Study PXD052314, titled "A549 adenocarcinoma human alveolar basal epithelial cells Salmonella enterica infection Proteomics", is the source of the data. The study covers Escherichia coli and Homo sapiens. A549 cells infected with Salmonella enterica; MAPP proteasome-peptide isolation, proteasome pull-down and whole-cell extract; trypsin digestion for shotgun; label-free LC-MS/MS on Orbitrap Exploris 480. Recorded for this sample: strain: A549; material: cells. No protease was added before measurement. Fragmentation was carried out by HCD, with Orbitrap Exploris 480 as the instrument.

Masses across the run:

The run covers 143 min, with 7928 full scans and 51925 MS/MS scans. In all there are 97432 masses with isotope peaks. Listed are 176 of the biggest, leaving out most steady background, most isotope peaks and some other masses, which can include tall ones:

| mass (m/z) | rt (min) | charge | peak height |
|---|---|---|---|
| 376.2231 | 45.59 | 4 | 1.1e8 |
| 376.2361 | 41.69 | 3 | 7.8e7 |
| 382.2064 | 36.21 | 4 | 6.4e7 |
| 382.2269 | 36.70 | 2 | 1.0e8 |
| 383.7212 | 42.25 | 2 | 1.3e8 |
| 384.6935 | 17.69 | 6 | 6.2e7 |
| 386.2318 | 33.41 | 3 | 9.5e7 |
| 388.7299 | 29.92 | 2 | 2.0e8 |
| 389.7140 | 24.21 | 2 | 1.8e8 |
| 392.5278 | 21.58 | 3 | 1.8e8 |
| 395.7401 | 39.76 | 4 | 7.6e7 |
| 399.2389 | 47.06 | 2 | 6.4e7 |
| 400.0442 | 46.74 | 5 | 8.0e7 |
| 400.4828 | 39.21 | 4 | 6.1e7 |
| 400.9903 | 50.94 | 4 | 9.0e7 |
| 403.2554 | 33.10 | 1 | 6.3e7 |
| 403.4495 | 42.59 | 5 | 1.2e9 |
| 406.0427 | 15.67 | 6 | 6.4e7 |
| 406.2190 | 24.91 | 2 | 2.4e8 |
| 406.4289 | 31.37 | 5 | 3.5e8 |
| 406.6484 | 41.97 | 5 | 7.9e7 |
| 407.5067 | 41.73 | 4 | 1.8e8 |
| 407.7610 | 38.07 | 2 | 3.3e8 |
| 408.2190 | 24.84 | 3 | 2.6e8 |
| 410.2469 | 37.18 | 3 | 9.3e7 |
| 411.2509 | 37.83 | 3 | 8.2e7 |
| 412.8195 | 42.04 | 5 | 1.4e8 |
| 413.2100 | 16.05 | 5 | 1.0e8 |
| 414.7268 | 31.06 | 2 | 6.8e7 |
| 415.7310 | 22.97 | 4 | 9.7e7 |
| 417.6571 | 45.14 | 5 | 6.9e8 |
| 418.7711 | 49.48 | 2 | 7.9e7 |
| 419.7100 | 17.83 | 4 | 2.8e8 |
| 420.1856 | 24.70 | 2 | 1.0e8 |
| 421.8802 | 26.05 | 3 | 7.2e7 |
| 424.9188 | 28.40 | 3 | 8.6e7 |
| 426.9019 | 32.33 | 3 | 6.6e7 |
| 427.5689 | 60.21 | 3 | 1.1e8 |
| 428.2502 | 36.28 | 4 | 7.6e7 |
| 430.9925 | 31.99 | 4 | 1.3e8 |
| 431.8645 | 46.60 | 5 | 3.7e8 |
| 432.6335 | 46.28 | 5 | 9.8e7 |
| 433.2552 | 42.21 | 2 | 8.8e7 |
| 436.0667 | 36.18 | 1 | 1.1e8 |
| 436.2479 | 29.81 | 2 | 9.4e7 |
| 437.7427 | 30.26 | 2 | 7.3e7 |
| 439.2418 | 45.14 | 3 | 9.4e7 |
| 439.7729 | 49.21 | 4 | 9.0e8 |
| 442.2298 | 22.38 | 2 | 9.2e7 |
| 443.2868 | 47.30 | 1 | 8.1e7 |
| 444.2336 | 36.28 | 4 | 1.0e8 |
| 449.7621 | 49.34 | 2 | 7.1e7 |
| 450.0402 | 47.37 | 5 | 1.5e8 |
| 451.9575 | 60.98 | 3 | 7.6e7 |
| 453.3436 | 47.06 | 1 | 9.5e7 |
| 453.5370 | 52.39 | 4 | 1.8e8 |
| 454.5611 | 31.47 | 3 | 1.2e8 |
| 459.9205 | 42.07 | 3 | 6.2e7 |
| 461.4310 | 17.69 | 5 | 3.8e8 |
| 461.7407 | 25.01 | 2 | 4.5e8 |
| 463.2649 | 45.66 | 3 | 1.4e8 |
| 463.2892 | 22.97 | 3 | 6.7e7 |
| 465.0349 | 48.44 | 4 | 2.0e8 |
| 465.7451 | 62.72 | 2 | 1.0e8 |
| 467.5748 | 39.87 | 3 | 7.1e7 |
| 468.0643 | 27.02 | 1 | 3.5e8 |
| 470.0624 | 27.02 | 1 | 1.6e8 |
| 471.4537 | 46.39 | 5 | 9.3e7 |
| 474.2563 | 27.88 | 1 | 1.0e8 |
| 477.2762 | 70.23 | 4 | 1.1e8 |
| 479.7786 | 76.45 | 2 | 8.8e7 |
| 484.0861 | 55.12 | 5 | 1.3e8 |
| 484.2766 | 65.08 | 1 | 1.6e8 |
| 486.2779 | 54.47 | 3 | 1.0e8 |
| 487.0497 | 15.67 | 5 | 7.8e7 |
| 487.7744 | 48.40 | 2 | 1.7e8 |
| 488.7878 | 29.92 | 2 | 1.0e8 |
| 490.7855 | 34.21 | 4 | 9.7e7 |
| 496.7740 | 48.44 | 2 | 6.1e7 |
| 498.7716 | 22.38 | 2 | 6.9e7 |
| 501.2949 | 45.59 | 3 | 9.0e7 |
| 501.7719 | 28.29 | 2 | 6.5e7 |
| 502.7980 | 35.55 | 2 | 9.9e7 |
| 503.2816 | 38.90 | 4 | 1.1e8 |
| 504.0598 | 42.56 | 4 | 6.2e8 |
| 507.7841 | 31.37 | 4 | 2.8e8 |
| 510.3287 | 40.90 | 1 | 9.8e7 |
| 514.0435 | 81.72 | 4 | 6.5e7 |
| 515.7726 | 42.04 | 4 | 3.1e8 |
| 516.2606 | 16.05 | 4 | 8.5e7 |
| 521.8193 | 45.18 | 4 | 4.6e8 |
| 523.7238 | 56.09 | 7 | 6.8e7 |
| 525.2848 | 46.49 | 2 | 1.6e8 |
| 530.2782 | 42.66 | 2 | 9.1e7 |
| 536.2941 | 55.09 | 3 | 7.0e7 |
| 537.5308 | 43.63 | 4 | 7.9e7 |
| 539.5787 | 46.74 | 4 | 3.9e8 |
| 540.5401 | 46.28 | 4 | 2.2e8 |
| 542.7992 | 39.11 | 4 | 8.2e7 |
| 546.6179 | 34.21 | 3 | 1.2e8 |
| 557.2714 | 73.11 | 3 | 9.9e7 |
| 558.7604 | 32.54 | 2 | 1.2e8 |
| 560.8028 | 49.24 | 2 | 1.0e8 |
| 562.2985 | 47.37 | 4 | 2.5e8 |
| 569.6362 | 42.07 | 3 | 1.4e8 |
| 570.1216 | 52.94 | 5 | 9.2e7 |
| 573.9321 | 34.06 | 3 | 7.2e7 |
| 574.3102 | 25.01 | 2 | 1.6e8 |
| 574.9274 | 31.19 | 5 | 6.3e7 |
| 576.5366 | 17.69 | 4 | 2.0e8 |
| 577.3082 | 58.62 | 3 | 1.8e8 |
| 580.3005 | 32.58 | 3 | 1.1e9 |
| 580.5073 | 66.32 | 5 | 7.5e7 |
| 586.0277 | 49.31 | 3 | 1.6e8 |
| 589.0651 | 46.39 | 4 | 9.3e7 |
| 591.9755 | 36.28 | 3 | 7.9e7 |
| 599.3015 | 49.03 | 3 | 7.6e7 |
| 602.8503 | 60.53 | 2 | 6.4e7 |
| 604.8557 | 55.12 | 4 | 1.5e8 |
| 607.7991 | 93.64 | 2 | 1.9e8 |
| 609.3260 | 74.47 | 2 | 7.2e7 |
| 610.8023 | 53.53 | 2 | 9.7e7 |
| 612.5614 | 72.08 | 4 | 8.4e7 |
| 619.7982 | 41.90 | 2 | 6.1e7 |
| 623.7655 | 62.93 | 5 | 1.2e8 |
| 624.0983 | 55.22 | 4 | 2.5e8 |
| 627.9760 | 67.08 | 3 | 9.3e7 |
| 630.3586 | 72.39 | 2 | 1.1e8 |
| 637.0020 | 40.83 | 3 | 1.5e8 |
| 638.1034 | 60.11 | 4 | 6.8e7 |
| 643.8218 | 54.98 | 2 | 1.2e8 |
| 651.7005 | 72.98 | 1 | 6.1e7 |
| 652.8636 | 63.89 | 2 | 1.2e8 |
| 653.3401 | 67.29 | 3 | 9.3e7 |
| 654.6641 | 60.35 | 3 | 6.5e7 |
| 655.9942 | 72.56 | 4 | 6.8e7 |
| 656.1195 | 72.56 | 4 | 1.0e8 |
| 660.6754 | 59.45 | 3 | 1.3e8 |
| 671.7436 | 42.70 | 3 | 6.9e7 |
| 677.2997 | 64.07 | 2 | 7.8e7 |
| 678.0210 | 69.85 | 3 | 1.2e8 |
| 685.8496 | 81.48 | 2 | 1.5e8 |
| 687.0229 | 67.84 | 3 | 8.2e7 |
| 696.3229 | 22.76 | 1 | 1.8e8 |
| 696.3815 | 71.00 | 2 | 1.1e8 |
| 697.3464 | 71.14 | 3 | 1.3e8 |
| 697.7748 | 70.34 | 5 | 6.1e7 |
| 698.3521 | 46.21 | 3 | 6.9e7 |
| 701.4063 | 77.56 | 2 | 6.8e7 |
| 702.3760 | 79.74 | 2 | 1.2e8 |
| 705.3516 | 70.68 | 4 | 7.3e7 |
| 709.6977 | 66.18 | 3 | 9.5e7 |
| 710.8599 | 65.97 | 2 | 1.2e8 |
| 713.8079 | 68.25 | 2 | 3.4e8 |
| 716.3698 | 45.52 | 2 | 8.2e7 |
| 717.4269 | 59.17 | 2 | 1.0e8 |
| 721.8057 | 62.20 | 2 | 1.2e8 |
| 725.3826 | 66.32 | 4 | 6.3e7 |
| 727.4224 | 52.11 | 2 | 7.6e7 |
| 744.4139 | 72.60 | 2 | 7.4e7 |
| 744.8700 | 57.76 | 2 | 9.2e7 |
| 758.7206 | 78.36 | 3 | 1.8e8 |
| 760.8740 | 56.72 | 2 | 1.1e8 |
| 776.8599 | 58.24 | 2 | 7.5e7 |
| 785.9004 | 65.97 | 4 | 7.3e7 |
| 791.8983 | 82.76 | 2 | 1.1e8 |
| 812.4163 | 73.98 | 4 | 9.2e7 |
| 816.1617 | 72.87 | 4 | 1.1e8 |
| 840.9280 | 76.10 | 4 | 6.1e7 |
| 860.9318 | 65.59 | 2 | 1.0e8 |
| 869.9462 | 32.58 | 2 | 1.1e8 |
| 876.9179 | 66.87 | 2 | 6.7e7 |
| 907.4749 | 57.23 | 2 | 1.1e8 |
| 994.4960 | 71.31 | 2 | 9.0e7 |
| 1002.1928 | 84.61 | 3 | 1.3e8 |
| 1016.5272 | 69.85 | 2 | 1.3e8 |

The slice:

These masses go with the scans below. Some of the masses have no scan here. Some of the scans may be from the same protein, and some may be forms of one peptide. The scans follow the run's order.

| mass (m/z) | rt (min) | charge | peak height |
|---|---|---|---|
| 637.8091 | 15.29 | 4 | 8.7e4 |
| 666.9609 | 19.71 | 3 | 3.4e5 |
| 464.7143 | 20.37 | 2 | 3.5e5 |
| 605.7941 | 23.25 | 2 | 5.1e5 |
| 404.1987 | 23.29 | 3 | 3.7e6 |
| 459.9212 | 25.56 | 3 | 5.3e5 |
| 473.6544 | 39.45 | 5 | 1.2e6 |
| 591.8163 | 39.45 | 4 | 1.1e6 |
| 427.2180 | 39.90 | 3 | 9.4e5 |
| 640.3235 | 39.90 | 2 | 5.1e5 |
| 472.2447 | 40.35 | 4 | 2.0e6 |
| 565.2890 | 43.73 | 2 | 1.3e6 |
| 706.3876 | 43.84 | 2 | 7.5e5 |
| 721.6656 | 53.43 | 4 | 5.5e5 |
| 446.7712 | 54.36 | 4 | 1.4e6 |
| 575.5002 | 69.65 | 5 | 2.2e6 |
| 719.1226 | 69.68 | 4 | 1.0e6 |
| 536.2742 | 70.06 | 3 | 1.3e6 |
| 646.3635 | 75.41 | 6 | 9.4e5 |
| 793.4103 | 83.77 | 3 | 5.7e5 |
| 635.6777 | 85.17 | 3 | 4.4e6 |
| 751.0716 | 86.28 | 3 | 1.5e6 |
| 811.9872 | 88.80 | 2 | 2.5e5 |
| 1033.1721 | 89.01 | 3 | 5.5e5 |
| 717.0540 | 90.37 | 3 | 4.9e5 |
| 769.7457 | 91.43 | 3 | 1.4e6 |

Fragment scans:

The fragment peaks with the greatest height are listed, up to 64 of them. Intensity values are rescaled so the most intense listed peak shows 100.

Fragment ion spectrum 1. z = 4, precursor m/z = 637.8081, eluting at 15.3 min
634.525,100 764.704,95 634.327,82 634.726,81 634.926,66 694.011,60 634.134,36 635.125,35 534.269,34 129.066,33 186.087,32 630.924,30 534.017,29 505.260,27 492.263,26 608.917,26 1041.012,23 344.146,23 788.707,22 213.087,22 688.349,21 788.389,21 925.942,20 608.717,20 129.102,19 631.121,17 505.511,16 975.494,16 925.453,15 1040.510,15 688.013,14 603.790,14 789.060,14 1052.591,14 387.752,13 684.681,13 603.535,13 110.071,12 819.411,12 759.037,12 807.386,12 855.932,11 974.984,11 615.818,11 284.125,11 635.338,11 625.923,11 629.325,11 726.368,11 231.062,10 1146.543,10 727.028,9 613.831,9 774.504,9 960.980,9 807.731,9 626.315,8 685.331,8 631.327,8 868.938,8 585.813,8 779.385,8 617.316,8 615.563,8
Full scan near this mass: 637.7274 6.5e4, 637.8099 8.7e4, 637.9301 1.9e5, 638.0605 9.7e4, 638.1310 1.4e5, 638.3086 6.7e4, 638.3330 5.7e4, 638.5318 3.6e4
Rank 1: no peptide assigned

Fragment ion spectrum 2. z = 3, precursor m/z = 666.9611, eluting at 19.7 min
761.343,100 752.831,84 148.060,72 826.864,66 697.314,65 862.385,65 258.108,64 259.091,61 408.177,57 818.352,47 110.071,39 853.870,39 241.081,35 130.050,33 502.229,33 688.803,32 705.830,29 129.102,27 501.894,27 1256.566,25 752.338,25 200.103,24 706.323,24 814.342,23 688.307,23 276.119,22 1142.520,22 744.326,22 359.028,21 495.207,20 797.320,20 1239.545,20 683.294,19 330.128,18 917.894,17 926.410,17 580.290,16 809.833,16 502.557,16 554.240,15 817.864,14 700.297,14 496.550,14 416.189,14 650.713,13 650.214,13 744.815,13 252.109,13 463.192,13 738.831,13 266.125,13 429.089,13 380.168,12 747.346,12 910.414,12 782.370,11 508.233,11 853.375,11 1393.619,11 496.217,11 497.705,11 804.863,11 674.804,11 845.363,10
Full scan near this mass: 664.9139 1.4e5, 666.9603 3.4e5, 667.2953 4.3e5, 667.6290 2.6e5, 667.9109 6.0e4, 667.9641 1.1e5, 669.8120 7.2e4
Rank 1: QGNRDENQSINHQMAQE
ID confidence: confident, 99%
Labelled peaks: {"imm(H)": 110.07, "y1-18": 130.05, "y1": 148.06, "int AQ": 200.10, "int NH": 252.11, "y2-18": 258.11, "y2-17": 259.09, "int HQ": 266.13, "y2": 276.12, "y3-17": 330.13, "int NHQ": 380.17, "b8-17^2": 463.19, "b12-18^2": 688.31, "b12-17^2": 688.80, "b12^2": 697.31, "b6": 700.30, "b13-18^2": 752.34, "b13-17^2": 752.83, "b13^2": 761.34, "b7-17": 797.32, "b7": 814.34, "b14-18^2": 817.86, "b14-17^2": 818.35, "b14^2": 826.86, "b15-18^2": 853.38, "b15-17^2": 853.87, "b15^2": 862.39, "b16-17^2": 917.89, "b16^2": 926.41, "b10": 1142.52, "b11-17": 1239.55, "b11": 1256.57, "b12": 1393.62}

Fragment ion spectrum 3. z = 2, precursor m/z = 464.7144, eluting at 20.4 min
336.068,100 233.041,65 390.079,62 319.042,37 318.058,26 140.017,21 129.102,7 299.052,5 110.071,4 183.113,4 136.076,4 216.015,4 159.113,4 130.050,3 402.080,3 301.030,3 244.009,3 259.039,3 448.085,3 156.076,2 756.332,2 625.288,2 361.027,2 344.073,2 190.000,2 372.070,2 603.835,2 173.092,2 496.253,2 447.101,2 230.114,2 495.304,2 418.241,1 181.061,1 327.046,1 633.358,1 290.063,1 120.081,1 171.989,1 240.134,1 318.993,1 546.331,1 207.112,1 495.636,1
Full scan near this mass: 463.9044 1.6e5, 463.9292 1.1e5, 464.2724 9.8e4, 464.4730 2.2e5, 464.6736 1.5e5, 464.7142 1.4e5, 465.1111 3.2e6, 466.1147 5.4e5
Rank 1: unknown

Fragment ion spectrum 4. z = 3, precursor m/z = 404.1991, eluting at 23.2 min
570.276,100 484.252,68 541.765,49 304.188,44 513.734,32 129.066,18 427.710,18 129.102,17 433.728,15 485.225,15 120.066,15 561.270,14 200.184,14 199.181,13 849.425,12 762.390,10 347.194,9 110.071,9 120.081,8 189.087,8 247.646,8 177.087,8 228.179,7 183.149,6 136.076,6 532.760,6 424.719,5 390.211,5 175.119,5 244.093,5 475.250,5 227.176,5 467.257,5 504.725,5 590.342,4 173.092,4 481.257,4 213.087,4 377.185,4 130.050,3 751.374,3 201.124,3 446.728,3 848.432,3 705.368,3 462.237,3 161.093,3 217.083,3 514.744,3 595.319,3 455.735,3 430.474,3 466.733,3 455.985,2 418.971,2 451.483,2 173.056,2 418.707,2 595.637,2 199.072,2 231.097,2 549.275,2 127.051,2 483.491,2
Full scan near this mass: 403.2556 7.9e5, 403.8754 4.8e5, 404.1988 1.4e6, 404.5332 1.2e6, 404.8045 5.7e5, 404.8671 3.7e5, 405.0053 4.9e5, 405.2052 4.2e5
Rank 1: AGDTSGDYRRL
ID confidence: confident, 99%
Labelled peaks: {"b2": 129.07, "imm(Y)": 136.08, "int TS-28": 161.09, "int GD": 173.06, "int TS": 189.09, "int DT-18": 199.07, "int DT": 217.08, "b3": 244.09, "y4^2": 304.19, "y6^2": 390.21, "y7-18^2": 424.72, "y7^2": 433.73, "y8-18^2": 475.25, "y8^2": 484.25, "y9-18^2": 532.76, "y9^2": 541.77, "y10-18^2": 561.27, "y10^2": 570.28, "y4-17": 590.34, "y5-17": 705.37, "y6-17": 762.39, "y7-18": 848.43, "y7-17": 849.43}

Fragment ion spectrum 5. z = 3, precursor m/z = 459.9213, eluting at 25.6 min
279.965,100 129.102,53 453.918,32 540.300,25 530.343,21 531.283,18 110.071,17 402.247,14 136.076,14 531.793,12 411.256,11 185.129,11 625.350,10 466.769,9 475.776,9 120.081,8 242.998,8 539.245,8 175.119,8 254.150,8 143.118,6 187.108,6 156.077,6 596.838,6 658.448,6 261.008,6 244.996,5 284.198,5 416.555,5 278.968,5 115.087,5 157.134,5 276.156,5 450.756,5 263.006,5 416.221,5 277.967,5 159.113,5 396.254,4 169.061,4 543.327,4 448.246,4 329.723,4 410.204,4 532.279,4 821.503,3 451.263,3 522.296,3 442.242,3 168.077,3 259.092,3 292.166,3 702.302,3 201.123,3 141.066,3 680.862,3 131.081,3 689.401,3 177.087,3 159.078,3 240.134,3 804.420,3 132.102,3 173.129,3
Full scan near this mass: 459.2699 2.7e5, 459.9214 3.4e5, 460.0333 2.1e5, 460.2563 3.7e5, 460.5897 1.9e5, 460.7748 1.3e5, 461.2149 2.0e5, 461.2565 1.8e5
Rank 1: QGIEEYKKGRGL
ID confidence: confident, 99%
Labelled peaks: {"y1": 132.10, "imm(Y)": 136.08, "b2-18": 168.08, "b2-17": 169.06, "y6^2": 329.72, "y4": 402.25, "b4-18": 410.20, "y7^2": 411.26, "precursor-18^3": 453.92, "y8-18^2": 466.77, "y8^2": 475.78, "y5": 530.34, "b5-18": 539.25, "y9^2": 540.30, "y10^2": 596.84, "y11^2": 625.35, "y7": 821.50}

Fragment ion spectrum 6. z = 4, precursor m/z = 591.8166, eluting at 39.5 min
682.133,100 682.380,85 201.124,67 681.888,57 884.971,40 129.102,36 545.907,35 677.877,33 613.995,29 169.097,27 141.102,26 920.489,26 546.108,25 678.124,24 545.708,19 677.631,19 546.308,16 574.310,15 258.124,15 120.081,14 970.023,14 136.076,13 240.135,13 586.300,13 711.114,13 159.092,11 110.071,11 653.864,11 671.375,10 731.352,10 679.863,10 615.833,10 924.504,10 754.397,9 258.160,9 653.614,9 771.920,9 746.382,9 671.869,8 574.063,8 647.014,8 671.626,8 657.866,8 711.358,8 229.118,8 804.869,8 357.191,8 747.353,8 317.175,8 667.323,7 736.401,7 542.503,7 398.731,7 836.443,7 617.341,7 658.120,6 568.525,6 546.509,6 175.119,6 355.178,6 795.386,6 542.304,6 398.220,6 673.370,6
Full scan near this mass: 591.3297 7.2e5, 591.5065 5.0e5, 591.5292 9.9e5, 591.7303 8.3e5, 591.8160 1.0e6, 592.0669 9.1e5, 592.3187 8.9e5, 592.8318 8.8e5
Rank 1: APAWVAPEALQKKPEDTNRRS
ID confidence: confident, 99%
Labelled peaks: {"a2": 141.10, "imm(W)": 159.09, "b2": 169.10, "b3": 240.14, "y5^2": 317.18, "int PAW": 355.18, "int AWV": 357.19, "y16^3": 614.00, "y10^2": 615.83, "y17^3": 647.01, "y11^2": 679.86, "y12^2": 736.40, "y13^2": 771.92, "y14^2": 836.44, "y15^2": 884.97, "y16^2": 920.49, "y17^2": 970.02}

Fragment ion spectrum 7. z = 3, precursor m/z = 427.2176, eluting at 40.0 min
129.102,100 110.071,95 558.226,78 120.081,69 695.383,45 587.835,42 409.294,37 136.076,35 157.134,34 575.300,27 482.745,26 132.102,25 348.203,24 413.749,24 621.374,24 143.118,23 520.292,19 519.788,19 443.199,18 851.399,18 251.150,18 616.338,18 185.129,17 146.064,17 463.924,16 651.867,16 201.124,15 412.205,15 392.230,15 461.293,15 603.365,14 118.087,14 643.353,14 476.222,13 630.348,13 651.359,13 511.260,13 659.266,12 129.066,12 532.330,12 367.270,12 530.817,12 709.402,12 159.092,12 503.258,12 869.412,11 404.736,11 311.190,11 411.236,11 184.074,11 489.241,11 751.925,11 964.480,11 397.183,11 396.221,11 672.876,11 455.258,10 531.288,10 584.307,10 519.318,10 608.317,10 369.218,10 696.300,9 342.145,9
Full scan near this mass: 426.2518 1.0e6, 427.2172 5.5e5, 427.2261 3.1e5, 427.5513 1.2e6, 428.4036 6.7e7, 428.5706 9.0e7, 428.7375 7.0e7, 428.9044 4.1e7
Rank 1: NRGDDTPLHLAA
ID confidence: fairly confident, 90%
Labelled peaks: {"imm(H)": 110.07, "y6^2": 311.19, "int PLH": 348.20, "y4": 411.24, "b4": 443.20, "b5": 558.23, "y6": 621.37, "b8-18": 851.40, "b8": 869.41}

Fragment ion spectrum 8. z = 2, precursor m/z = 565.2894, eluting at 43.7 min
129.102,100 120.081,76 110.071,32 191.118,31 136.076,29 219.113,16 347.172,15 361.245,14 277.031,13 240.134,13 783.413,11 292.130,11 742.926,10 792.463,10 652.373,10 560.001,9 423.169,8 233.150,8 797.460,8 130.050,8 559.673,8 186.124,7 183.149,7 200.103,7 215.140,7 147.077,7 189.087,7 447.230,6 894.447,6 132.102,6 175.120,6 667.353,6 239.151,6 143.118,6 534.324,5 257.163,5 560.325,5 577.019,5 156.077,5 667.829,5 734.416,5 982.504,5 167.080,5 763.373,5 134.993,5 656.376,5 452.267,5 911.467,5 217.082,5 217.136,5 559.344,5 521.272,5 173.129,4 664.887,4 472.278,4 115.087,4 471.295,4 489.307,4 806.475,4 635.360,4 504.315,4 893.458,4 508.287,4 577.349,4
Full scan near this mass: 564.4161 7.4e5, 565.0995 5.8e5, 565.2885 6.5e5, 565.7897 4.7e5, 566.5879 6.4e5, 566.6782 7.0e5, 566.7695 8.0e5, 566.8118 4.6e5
Rank 1: FAQMYQKTL
ID confidence: confident, 99%
Labelled peaks: {"imm(F)": 120.08, "y1": 132.10, "imm(Y)": 136.08, "a2": 191.12, "y2-18": 215.14, "b2": 219.11, "y2": 233.15, "b3": 347.17, "y3": 361.25, "int QMY": 423.17, "y7-18^2": 447.23, "y4-18": 471.30, "y4-17": 472.28, "y4": 489.31, "int YQKT": 521.27, "y5": 652.37, "y6": 783.41, "y7-18": 893.46, "y7-17": 894.45, "y7": 911.47, "y8": 982.50}

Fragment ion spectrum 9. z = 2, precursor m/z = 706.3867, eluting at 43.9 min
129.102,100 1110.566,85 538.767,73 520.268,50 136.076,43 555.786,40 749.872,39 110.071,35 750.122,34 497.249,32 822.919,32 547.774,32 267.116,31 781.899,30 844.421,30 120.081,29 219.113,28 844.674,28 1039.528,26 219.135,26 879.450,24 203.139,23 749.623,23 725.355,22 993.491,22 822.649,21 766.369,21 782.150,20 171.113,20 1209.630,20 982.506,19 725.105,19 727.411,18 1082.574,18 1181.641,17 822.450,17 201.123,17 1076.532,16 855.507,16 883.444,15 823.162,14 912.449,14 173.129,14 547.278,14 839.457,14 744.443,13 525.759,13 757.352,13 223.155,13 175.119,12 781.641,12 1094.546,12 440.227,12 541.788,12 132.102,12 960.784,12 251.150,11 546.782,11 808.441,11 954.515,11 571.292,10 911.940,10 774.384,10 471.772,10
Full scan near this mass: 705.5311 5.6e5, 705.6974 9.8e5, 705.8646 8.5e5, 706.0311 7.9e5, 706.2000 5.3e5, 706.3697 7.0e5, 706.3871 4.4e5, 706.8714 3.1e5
Rank 1: ATGNARPTGGVGAVAL
ID confidence: fairly confident, 90%
Labelled peaks: {"y1": 132.10, "y2": 203.14, "b12^2": 520.27, "b13-18^2": 546.78, "b13-17^2": 547.28, "b13^2": 555.79, "b6": 571.29, "b10": 883.44, "a11": 954.52, "b11": 982.51, "b12": 1039.53, "a13": 1082.57, "b13": 1110.57, "a14": 1181.64, "b14": 1209.63}

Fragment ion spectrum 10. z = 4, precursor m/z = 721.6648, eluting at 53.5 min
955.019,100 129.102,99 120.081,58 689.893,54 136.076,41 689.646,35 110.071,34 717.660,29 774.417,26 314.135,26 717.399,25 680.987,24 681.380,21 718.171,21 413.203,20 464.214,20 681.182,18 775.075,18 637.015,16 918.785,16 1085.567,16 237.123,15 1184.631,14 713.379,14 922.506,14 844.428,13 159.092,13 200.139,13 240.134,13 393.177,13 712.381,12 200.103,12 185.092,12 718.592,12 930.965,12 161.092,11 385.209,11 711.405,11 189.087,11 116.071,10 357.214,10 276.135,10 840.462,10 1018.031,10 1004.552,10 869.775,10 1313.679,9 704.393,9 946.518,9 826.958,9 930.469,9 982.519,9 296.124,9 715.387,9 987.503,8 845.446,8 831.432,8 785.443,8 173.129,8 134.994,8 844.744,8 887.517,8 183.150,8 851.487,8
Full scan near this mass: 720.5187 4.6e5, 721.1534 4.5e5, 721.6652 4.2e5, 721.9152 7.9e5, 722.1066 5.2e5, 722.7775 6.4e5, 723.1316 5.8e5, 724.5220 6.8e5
Rank 1: unknown

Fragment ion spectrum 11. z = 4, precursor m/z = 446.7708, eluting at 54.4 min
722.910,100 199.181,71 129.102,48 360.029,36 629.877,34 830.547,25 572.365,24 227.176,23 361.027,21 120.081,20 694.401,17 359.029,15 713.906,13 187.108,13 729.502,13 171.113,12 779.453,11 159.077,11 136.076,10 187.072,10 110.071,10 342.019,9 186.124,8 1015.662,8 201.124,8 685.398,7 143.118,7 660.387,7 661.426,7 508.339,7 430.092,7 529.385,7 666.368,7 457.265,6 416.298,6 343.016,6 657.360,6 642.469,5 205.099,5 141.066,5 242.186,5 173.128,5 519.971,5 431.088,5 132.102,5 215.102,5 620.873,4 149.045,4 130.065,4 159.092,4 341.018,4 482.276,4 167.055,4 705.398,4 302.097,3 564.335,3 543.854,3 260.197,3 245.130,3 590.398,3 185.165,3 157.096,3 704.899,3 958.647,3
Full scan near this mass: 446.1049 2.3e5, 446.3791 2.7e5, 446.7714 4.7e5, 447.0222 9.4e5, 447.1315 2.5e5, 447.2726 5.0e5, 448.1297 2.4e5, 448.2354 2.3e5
Rank 1: LLLGEDGAGKTSLIRKI
ID confidence: confident, 99%
Labelled peaks: {"y1": 132.10, "int LG-28": 143.12, "int GE-28": 159.08, "int LG": 171.11, "int SL-28": 173.13, "int GK": 186.12, "int GE": 187.07, "a2": 199.18, "int SL": 201.12, "b2": 227.18, "y2-18": 242.19, "y2": 260.20, "int GED": 302.10, "y3": 416.30, "y14^3": 482.28, "y9^2": 508.34, "y15^3": 519.97, "y4": 529.39, "y10^2": 543.85, "y11^2": 572.37, "y12-18^2": 620.87, "y12^2": 629.88, "y5": 642.47, "y13-18^2": 685.40, "y13^2": 694.40, "y14-18^2": 713.91, "y14^2": 722.91, "y6": 729.50, "y15^2": 779.45, "y7": 830.55, "y8": 958.65, "y9": 1015.66}

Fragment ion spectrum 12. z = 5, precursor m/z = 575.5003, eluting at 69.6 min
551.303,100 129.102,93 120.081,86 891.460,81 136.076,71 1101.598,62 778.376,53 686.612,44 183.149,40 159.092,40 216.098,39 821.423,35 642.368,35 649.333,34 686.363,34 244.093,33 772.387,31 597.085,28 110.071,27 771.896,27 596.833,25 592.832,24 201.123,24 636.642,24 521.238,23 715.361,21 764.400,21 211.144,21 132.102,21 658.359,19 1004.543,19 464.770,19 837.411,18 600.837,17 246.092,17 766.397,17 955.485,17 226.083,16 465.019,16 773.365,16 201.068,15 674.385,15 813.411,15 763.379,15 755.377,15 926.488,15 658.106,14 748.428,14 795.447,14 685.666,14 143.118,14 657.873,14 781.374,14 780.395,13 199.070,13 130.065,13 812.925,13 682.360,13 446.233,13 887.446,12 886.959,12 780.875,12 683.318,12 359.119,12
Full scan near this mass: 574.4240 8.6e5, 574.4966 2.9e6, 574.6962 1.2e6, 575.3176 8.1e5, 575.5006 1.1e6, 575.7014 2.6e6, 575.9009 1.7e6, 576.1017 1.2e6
Rank 1: MNEDPAKRPKFDMIVPILEKMQDK
ID confidence: fairly confident, 90%
Labelled peaks: {"imm(F)": 120.08, "y1-18": 129.10, "b2": 246.09, "int NED": 359.12, "y7^2": 446.23, "y4": 521.24, "y9^2": 551.30, "y10^2": 600.84, "y5": 649.33, "y13-17^2": 771.90, "y6": 778.38, "b13^2": 780.88, "b13^2 M+1": 781.37, "y20^3": 795.45, "b14^2": 837.41, "y7": 891.46, "y8": 1004.54, "y9": 1101.60}

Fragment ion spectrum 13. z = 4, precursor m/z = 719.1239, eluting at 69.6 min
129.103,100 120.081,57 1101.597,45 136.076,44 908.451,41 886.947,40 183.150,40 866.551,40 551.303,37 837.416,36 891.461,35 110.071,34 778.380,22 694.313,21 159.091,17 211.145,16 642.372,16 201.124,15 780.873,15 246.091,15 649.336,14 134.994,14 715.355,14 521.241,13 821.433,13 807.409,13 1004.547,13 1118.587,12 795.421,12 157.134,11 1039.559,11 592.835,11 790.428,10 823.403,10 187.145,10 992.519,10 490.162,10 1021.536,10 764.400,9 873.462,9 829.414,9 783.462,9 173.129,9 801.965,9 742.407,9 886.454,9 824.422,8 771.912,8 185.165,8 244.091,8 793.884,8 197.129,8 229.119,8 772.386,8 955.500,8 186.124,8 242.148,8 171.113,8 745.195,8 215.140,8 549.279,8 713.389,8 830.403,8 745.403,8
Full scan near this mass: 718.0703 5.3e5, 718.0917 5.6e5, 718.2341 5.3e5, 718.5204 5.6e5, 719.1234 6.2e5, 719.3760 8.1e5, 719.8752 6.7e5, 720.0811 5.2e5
Same neutral mass as scan 12, in a different charge state and at about the same time. Recurring here: scan 12's b14^2, y4, y5, y6, y7, y8, y9 and y9^2.
Rank 1: MNEDPAKRPKFDMIVPILEKMQDK
ID confidence: fairly confident, 90%
Labelled peaks: {"imm(F)": 120.08, "y1-18": 129.10, "b2": 246.09, "b4": 490.16, "y4": 521.24, "y9^2": 551.30, "y5": 649.34, "b12^2": 715.36, "y6": 778.38, "b13^2": 780.87, "b14^2": 837.42, "y7-18": 873.46, "b15^2": 886.95, "y7": 891.46, "y8": 1004.55, "b18-18^2": 1039.56, "y9": 1101.60}
Likely co-fragmented peptide: ENGKLVINGNPITIFQERD (3+, m/z 719.72): y5 694.31, y7 908.45, y8 1021.54, y9 1118.59

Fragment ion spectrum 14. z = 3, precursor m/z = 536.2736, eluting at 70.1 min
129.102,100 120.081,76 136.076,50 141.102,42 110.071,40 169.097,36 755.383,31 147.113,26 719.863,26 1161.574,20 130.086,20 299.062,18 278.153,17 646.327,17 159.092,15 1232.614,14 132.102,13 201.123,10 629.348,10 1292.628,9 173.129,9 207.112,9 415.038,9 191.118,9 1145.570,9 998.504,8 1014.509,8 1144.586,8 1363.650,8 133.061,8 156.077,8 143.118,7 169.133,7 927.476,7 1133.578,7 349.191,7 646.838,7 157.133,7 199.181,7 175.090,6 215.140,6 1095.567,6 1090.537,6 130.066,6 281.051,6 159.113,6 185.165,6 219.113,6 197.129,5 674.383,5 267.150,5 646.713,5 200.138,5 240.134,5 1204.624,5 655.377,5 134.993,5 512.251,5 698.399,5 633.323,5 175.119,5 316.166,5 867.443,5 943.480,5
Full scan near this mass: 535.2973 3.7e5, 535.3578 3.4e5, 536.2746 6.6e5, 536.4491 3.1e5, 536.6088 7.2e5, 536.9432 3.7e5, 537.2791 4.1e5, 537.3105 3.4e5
Rank 1: PAFFAERLYYAMK
ID confidence: confident, 99%
Labelled peaks: {"imm(F)": 120.08, "y1-18": 129.10, "y1-17": 130.09, "imm(Y)": 136.08, "a2": 141.10, "y1": 147.11, "b2": 169.10, "int AF-28": 191.12, "int AF": 219.11, "y2": 278.15, "b3": 316.17, "y3": 349.19, "y4": 512.25, "y10^2": 646.33, "y11^2": 719.86, "y12^2": 755.38, "y7-17": 927.48, "b9": 1095.57, "y9": 1144.59}

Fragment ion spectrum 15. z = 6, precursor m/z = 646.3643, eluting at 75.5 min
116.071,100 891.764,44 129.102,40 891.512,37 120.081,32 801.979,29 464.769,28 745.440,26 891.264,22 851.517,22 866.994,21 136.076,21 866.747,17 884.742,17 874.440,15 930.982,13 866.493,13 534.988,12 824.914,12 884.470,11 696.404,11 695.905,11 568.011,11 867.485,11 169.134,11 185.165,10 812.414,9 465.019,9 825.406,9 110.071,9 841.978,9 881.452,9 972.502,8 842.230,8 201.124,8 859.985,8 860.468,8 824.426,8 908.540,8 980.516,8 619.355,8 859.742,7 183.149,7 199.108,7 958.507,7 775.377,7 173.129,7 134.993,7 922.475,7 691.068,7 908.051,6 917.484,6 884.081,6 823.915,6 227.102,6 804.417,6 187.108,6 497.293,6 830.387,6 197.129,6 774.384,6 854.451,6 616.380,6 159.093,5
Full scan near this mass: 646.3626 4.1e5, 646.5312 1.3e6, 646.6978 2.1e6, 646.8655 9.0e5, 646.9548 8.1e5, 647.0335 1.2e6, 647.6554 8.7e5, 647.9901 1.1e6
Rank 1: no reliable match

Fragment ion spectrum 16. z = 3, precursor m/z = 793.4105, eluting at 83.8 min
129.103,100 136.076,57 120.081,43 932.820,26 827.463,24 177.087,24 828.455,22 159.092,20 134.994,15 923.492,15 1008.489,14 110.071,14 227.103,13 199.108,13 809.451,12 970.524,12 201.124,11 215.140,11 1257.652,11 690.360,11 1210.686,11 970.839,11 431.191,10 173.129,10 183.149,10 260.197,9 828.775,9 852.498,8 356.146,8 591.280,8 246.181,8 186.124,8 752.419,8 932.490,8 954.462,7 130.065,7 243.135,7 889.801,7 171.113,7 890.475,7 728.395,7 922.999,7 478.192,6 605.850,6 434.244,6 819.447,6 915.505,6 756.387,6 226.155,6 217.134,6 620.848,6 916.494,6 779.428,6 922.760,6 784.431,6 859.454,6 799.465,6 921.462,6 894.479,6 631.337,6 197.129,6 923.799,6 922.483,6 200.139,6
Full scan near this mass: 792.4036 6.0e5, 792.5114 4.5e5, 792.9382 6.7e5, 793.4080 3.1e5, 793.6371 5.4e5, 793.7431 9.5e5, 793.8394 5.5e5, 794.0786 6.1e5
Rank 1: ELVTREVPFADLSNMEIGMKV
ID confidence: fairly confident, 90%
Labelled peaks: {"imm(F)": 120.08, "a2": 215.14, "b2": 243.14, "y2": 246.18, "y4": 434.24, "b6": 728.40, "a7": 799.47, "b7-18": 809.45, "b7": 827.46, "y8": 921.46, "y9": 1008.49, "b11": 1257.65}

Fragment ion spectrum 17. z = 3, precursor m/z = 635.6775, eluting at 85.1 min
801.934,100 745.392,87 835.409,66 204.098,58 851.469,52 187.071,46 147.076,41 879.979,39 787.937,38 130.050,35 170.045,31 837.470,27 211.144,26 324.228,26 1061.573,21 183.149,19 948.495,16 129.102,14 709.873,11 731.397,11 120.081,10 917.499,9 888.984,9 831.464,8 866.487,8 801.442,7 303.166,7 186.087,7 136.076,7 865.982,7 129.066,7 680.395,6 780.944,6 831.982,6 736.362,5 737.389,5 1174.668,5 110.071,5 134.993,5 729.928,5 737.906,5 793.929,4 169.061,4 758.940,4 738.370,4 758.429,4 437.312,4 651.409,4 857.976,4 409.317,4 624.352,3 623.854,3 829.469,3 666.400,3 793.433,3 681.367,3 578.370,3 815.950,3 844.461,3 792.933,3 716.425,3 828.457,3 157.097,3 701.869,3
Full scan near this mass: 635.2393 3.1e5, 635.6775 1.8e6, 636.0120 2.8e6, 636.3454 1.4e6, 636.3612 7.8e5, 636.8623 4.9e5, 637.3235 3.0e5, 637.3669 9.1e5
Relative to scan 4, this peptide measures about 694.44 Da heavier. Shared peaks include scan 4's b2. Moved by the same mass, divided by the ion's charge: scan 4's y4^2 to 651.41 (y11^2 here), y7^2 to 780.94 (y14^2 here), y8^2 to 831.46 (y15^2 here), y9^2 to 888.98 (y16^2 here), y10^2 to 917.50 (y17^2 here).
Rank 1: AGDTSGDYRRLLLAIVGQ
ID confidence: confident, 99%
Labelled peaks: {"b2": 129.07, "int VG-28": 129.10, "y1-17": 130.05, "imm(Y)": 136.08, "y1": 147.08, "int VG": 157.10, "y2-18": 186.09, "y2-17": 187.07, "y2": 204.10, "y3": 303.17, "y11^2": 651.41, "b13^2": 709.87, "b14^2": 745.39, "y14^2": 780.94, "b15-18^2": 792.93, "b15-18^2 M+1": 793.43, "b15-18^2 M+2": 793.93, "b15^2": 801.93, "y15^2": 831.46, "b16^2": 851.47, "b17^2": 879.98, "y16^2": 888.98, "y17^2": 917.50}
Likely co-fragmented peptide: PLLLPYWRDV (2+, m/z 636.36): b2 211.14, b3 324.23, b4 437.31, y6 835.41, y7 948.50, y8 1061.57, y9 1174.67

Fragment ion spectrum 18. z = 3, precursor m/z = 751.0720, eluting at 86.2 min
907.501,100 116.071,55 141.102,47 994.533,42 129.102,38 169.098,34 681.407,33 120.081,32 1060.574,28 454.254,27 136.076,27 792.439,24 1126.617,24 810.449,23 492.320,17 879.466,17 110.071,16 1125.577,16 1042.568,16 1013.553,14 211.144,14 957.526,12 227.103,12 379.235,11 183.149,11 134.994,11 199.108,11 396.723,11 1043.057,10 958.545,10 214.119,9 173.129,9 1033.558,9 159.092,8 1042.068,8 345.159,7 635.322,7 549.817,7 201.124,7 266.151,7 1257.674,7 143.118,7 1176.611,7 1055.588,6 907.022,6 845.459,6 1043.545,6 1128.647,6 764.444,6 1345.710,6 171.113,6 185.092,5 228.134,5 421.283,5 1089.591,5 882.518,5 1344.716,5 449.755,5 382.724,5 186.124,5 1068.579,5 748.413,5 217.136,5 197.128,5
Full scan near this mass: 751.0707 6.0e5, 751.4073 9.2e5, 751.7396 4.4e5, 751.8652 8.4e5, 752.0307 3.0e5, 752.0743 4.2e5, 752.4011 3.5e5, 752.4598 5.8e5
Rank 1: APPLIKFDMLMSPEGARAPLP
ID confidence: confident, 99%
Labelled peaks: {"y1": 116.07, "imm(F)": 120.08, "a2": 141.10, "b2": 169.10, "int SP": 185.09, "int PE-28": 199.11, "y2-18": 211.14, "int PE": 227.10, "b3": 266.15, "b4": 379.24, "y8-18^2": 396.72, "int PPLI": 421.28, "y9^2": 454.25, "b5": 492.32, "y7": 681.41, "y8-18": 792.44, "y8": 810.45, "b8": 882.52, "y9": 907.50, "y10": 994.53, "b9": 1013.55, "y19-17^2": 1033.56, "y19^2": 1042.07, "y19^2 M+1": 1042.57, "b20^2": 1068.58, "y11": 1125.58, "b11": 1257.67, "b12": 1344.72, "b12 M+1": 1345.71}

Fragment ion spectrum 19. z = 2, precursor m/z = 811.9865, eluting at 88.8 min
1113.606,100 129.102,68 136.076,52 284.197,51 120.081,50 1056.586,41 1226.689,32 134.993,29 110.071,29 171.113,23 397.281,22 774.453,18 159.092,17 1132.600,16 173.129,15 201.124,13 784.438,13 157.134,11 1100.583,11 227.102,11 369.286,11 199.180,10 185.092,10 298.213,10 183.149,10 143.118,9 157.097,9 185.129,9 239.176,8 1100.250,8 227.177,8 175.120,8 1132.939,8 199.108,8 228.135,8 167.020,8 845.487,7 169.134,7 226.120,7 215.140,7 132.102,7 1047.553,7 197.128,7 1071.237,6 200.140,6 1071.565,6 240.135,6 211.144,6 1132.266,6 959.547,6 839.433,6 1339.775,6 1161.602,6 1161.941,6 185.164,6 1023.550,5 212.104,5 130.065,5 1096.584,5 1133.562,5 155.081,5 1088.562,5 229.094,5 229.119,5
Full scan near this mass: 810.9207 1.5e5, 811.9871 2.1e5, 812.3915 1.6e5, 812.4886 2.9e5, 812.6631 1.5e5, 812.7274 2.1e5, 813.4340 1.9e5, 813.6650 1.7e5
Rank 1: VALLIGPNAPLIFER
ID confidence: confident, 99%
Labelled peaks: {"imm(F)": 120.08, "a2": 143.12, "int GP": 155.08, "int AL-28": 157.13, "b2": 171.11, "y1": 175.12, "int PL-28": 183.15, "int AL": 185.13, "int LL-28": 199.18, "int PL": 211.14, "int PN": 212.10, "int LL": 227.18, "b3": 284.20, "int ALL": 298.21, "a4": 369.29, "b4": 397.28, "y6": 774.45, "y7": 845.49, "y9": 1056.59, "y10-17": 1096.58, "y10": 1113.61, "y11": 1226.69, "y12": 1339.78}

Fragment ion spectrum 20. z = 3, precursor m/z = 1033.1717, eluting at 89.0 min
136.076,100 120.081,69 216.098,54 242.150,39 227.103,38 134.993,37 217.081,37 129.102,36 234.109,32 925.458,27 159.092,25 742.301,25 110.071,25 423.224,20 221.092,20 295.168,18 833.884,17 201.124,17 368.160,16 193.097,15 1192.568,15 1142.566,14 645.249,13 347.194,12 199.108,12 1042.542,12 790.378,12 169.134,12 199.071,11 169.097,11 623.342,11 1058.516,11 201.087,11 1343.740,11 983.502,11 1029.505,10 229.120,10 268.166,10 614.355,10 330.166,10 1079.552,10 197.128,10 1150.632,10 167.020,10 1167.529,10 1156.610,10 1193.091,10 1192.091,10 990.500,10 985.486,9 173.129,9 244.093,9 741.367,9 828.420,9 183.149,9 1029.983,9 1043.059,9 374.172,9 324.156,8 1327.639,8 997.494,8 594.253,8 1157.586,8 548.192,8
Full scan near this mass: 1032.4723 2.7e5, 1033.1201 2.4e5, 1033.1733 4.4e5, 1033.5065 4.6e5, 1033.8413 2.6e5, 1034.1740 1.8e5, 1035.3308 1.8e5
Rank 1: not identified

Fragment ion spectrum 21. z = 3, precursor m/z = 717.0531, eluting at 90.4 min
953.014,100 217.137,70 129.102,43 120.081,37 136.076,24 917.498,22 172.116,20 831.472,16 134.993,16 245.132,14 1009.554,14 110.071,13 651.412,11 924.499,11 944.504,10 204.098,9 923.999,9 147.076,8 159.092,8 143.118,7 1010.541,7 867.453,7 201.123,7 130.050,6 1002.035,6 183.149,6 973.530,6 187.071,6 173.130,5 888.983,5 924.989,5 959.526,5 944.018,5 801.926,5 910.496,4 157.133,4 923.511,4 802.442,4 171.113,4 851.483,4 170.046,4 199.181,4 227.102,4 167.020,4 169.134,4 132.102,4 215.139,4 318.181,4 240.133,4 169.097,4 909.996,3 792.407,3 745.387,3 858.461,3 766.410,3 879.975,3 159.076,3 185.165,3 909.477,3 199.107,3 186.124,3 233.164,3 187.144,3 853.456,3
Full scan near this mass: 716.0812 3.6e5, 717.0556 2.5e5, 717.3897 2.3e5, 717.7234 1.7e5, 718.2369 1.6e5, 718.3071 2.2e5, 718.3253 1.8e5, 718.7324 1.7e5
Relative to scan 17, the neutral mass is about 244.13 Da heavier. The peaks in common include that scan's y1, y2, y11^2, y15^2, y16^2 and y17^2. Moved by the same mass, divided by the ion's charge: that scan's b14^2 to 867.45 (b16^2 here), b15^2 to 924.00 (b17^2 here), b16^2 to 973.53 (b18^2 here), b17^2 to 1002.04 (b19^2 here).
Rank 1: MIAGDTSGDYRRLLLAIVGQ
ID confidence: confident, 99%
Labelled peaks: {"y1-17": 130.05, "imm(Y)": 136.08, "y1": 147.08, "y2-17": 187.07, "y2": 204.10, "a2": 217.14, "b2": 245.13, "y11^2": 651.41, "y15^2": 831.47, "b16^2": 867.45, "y16-18^2": 879.98, "y16^2": 888.98, "y17^2": 917.50, "b17^2": 924.00, "b17^2 M+1": 924.50, "y18-17^2": 944.50, "y18^2": 953.01, "b18^2": 973.53, "b19^2": 1002.04, "y19^2": 1009.55}

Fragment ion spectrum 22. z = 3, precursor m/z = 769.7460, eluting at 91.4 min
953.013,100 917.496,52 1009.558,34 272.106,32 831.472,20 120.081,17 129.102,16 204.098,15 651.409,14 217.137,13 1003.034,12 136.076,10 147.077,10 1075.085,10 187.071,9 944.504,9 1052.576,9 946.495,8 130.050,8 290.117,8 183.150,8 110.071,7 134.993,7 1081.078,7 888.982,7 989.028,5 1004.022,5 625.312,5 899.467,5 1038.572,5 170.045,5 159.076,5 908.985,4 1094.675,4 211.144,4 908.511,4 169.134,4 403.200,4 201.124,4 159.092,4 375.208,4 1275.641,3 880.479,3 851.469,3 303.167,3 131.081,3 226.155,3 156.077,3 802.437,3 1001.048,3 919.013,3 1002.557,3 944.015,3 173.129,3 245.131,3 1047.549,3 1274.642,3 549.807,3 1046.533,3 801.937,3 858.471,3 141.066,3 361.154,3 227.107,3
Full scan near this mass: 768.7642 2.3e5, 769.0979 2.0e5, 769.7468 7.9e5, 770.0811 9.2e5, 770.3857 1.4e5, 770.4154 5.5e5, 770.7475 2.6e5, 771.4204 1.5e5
Compared with scan 21, this peptide measures about 158.08 Da heavier. Shared peaks include scan 21's y1, y2, y11^2, y15^2, y16^2, y17^2, y18^2 and y19^2. Moved by the same mass, divided by the ion's charge: that scan's b2 to 403.20 (b4 here), b16^2 to 946.50 (b18^2 here), b17^2 to 1003.03 (b19^2 here), b18^2 to 1052.58 (b20^2 here), b19^2 to 1081.08 (b21^2 here).
Rank 1: GTMIAGDTSGDYRRLLLAIVGQ
ID confidence: confident, 99%
Labelled peaks: {"y1-17": 130.05, "a2": 131.08, "imm(Y)": 136.08, "b2-18": 141.07, "y1": 147.08, "b2": 159.08, "y2-17": 187.07, "y2": 204.10, "int MI-28": 217.14, "int MI": 245.13, "b3-18": 272.11, "b3": 290.12, "y3": 303.17, "a4": 375.21, "b4": 403.20, "y11^2": 651.41, "y15^2": 831.47, "y16-17^2": 880.48, "y16^2": 888.98, "y17-17^2": 908.99, "y17^2": 917.50, "y18-18^2": 944.02, "y18-17^2": 944.50, "b18^2": 946.50, "y18^2": 953.01, "y19-17^2": 1001.05, "b19^2": 1003.03, "y19^2": 1009.56, "b20^2": 1052.58, "y20^2": 1075.09, "b21^2": 1081.08}

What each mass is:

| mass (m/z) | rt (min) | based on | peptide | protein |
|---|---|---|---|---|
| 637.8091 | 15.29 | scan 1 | unknown | - |
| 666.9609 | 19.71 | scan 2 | QGNRDENQSINHQMAQE | ANXA7 |
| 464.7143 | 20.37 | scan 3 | unknown | - |
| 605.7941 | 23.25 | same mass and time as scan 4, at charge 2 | AGDTSGDYRRL | ANXA7 |
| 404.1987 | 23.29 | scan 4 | AGDTSGDYRRL | ANXA7 |
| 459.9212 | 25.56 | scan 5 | QGIEEYKKGRGL | DYNC1LI1 |
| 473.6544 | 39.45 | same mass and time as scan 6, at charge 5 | APAWVAPEALQKKPEDTNRRS | ILK |
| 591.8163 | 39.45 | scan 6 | APAWVAPEALQKKPEDTNRRS | ILK |
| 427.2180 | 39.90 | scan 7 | NRGDDTPLHLAA | ILK |
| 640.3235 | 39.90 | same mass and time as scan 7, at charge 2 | NRGDDTPLHLAA | ILK |
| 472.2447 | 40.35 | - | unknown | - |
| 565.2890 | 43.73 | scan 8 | FAQMYQKTL | ANXA7 |
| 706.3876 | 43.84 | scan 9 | ATGNARPTGGVGAVAL | HMGCS1 |
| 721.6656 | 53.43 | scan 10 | unknown | - |
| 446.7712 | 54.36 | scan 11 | LLLGEDGAGKTSLIRKI | DYNC1LI1 |
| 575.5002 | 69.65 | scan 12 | MNEDPAKRPKFDMIVPILEKMQDK | ILK |
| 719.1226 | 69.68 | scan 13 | MNEDPAKRPKFDMIVPILEKMQDK | ILK |
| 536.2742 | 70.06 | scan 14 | PAFFAERLYYAMK | ANXA7 |
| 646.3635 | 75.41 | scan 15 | unknown | - |
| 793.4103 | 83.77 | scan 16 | ELVTREVPFADLSNMEIGMKV | ILK |
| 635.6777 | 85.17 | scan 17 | AGDTSGDYRRLLLAIVGQ | ANXA7 |
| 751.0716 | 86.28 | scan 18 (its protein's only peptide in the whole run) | APPLIKFDMLMSPEGARAPLP | LRRC20 (rests on one peptide) |
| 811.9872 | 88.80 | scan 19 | VALLIGPNAPLIFER | HMGCS1 |
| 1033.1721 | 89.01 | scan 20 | unknown | - |
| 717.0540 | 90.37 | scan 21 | MIAGDTSGDYRRLLLAIVGQ | ANXA7 |
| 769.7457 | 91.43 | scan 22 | GTMIAGDTSGDYRRLLLAIVGQ | ANXA7 |

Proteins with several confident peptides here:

- Scans 2, 4, 8, 14, 17, 21 and 22: 7 peptides of Annexin A7 (ANXA7, P20073). These scans cover residues 328-344, 418-430 and 458-488 of its 488 residues.
- Scans 5 and 11: 2 peptides of Cytoplasmic dynein 1 light intermediate chain 1 (DYNC1LI1, Q9Y6G9). These scans cover residues 71-99 of its 523 residues.
- Scans 6, 7, 12, 13 and 16: 4 peptides of Scaffold protein ILK (ILK, Q13418). These scans cover residues 64-75, 352-372, 384-404 and 429-452 of its 452 residues.
- Scans 9 and 19: 2 peptides of Hydroxymethylglutaryl-CoA synthase, cytoplasmic (HMGCS1, Q01581). These scans cover residues 164-191 of its 520 residues.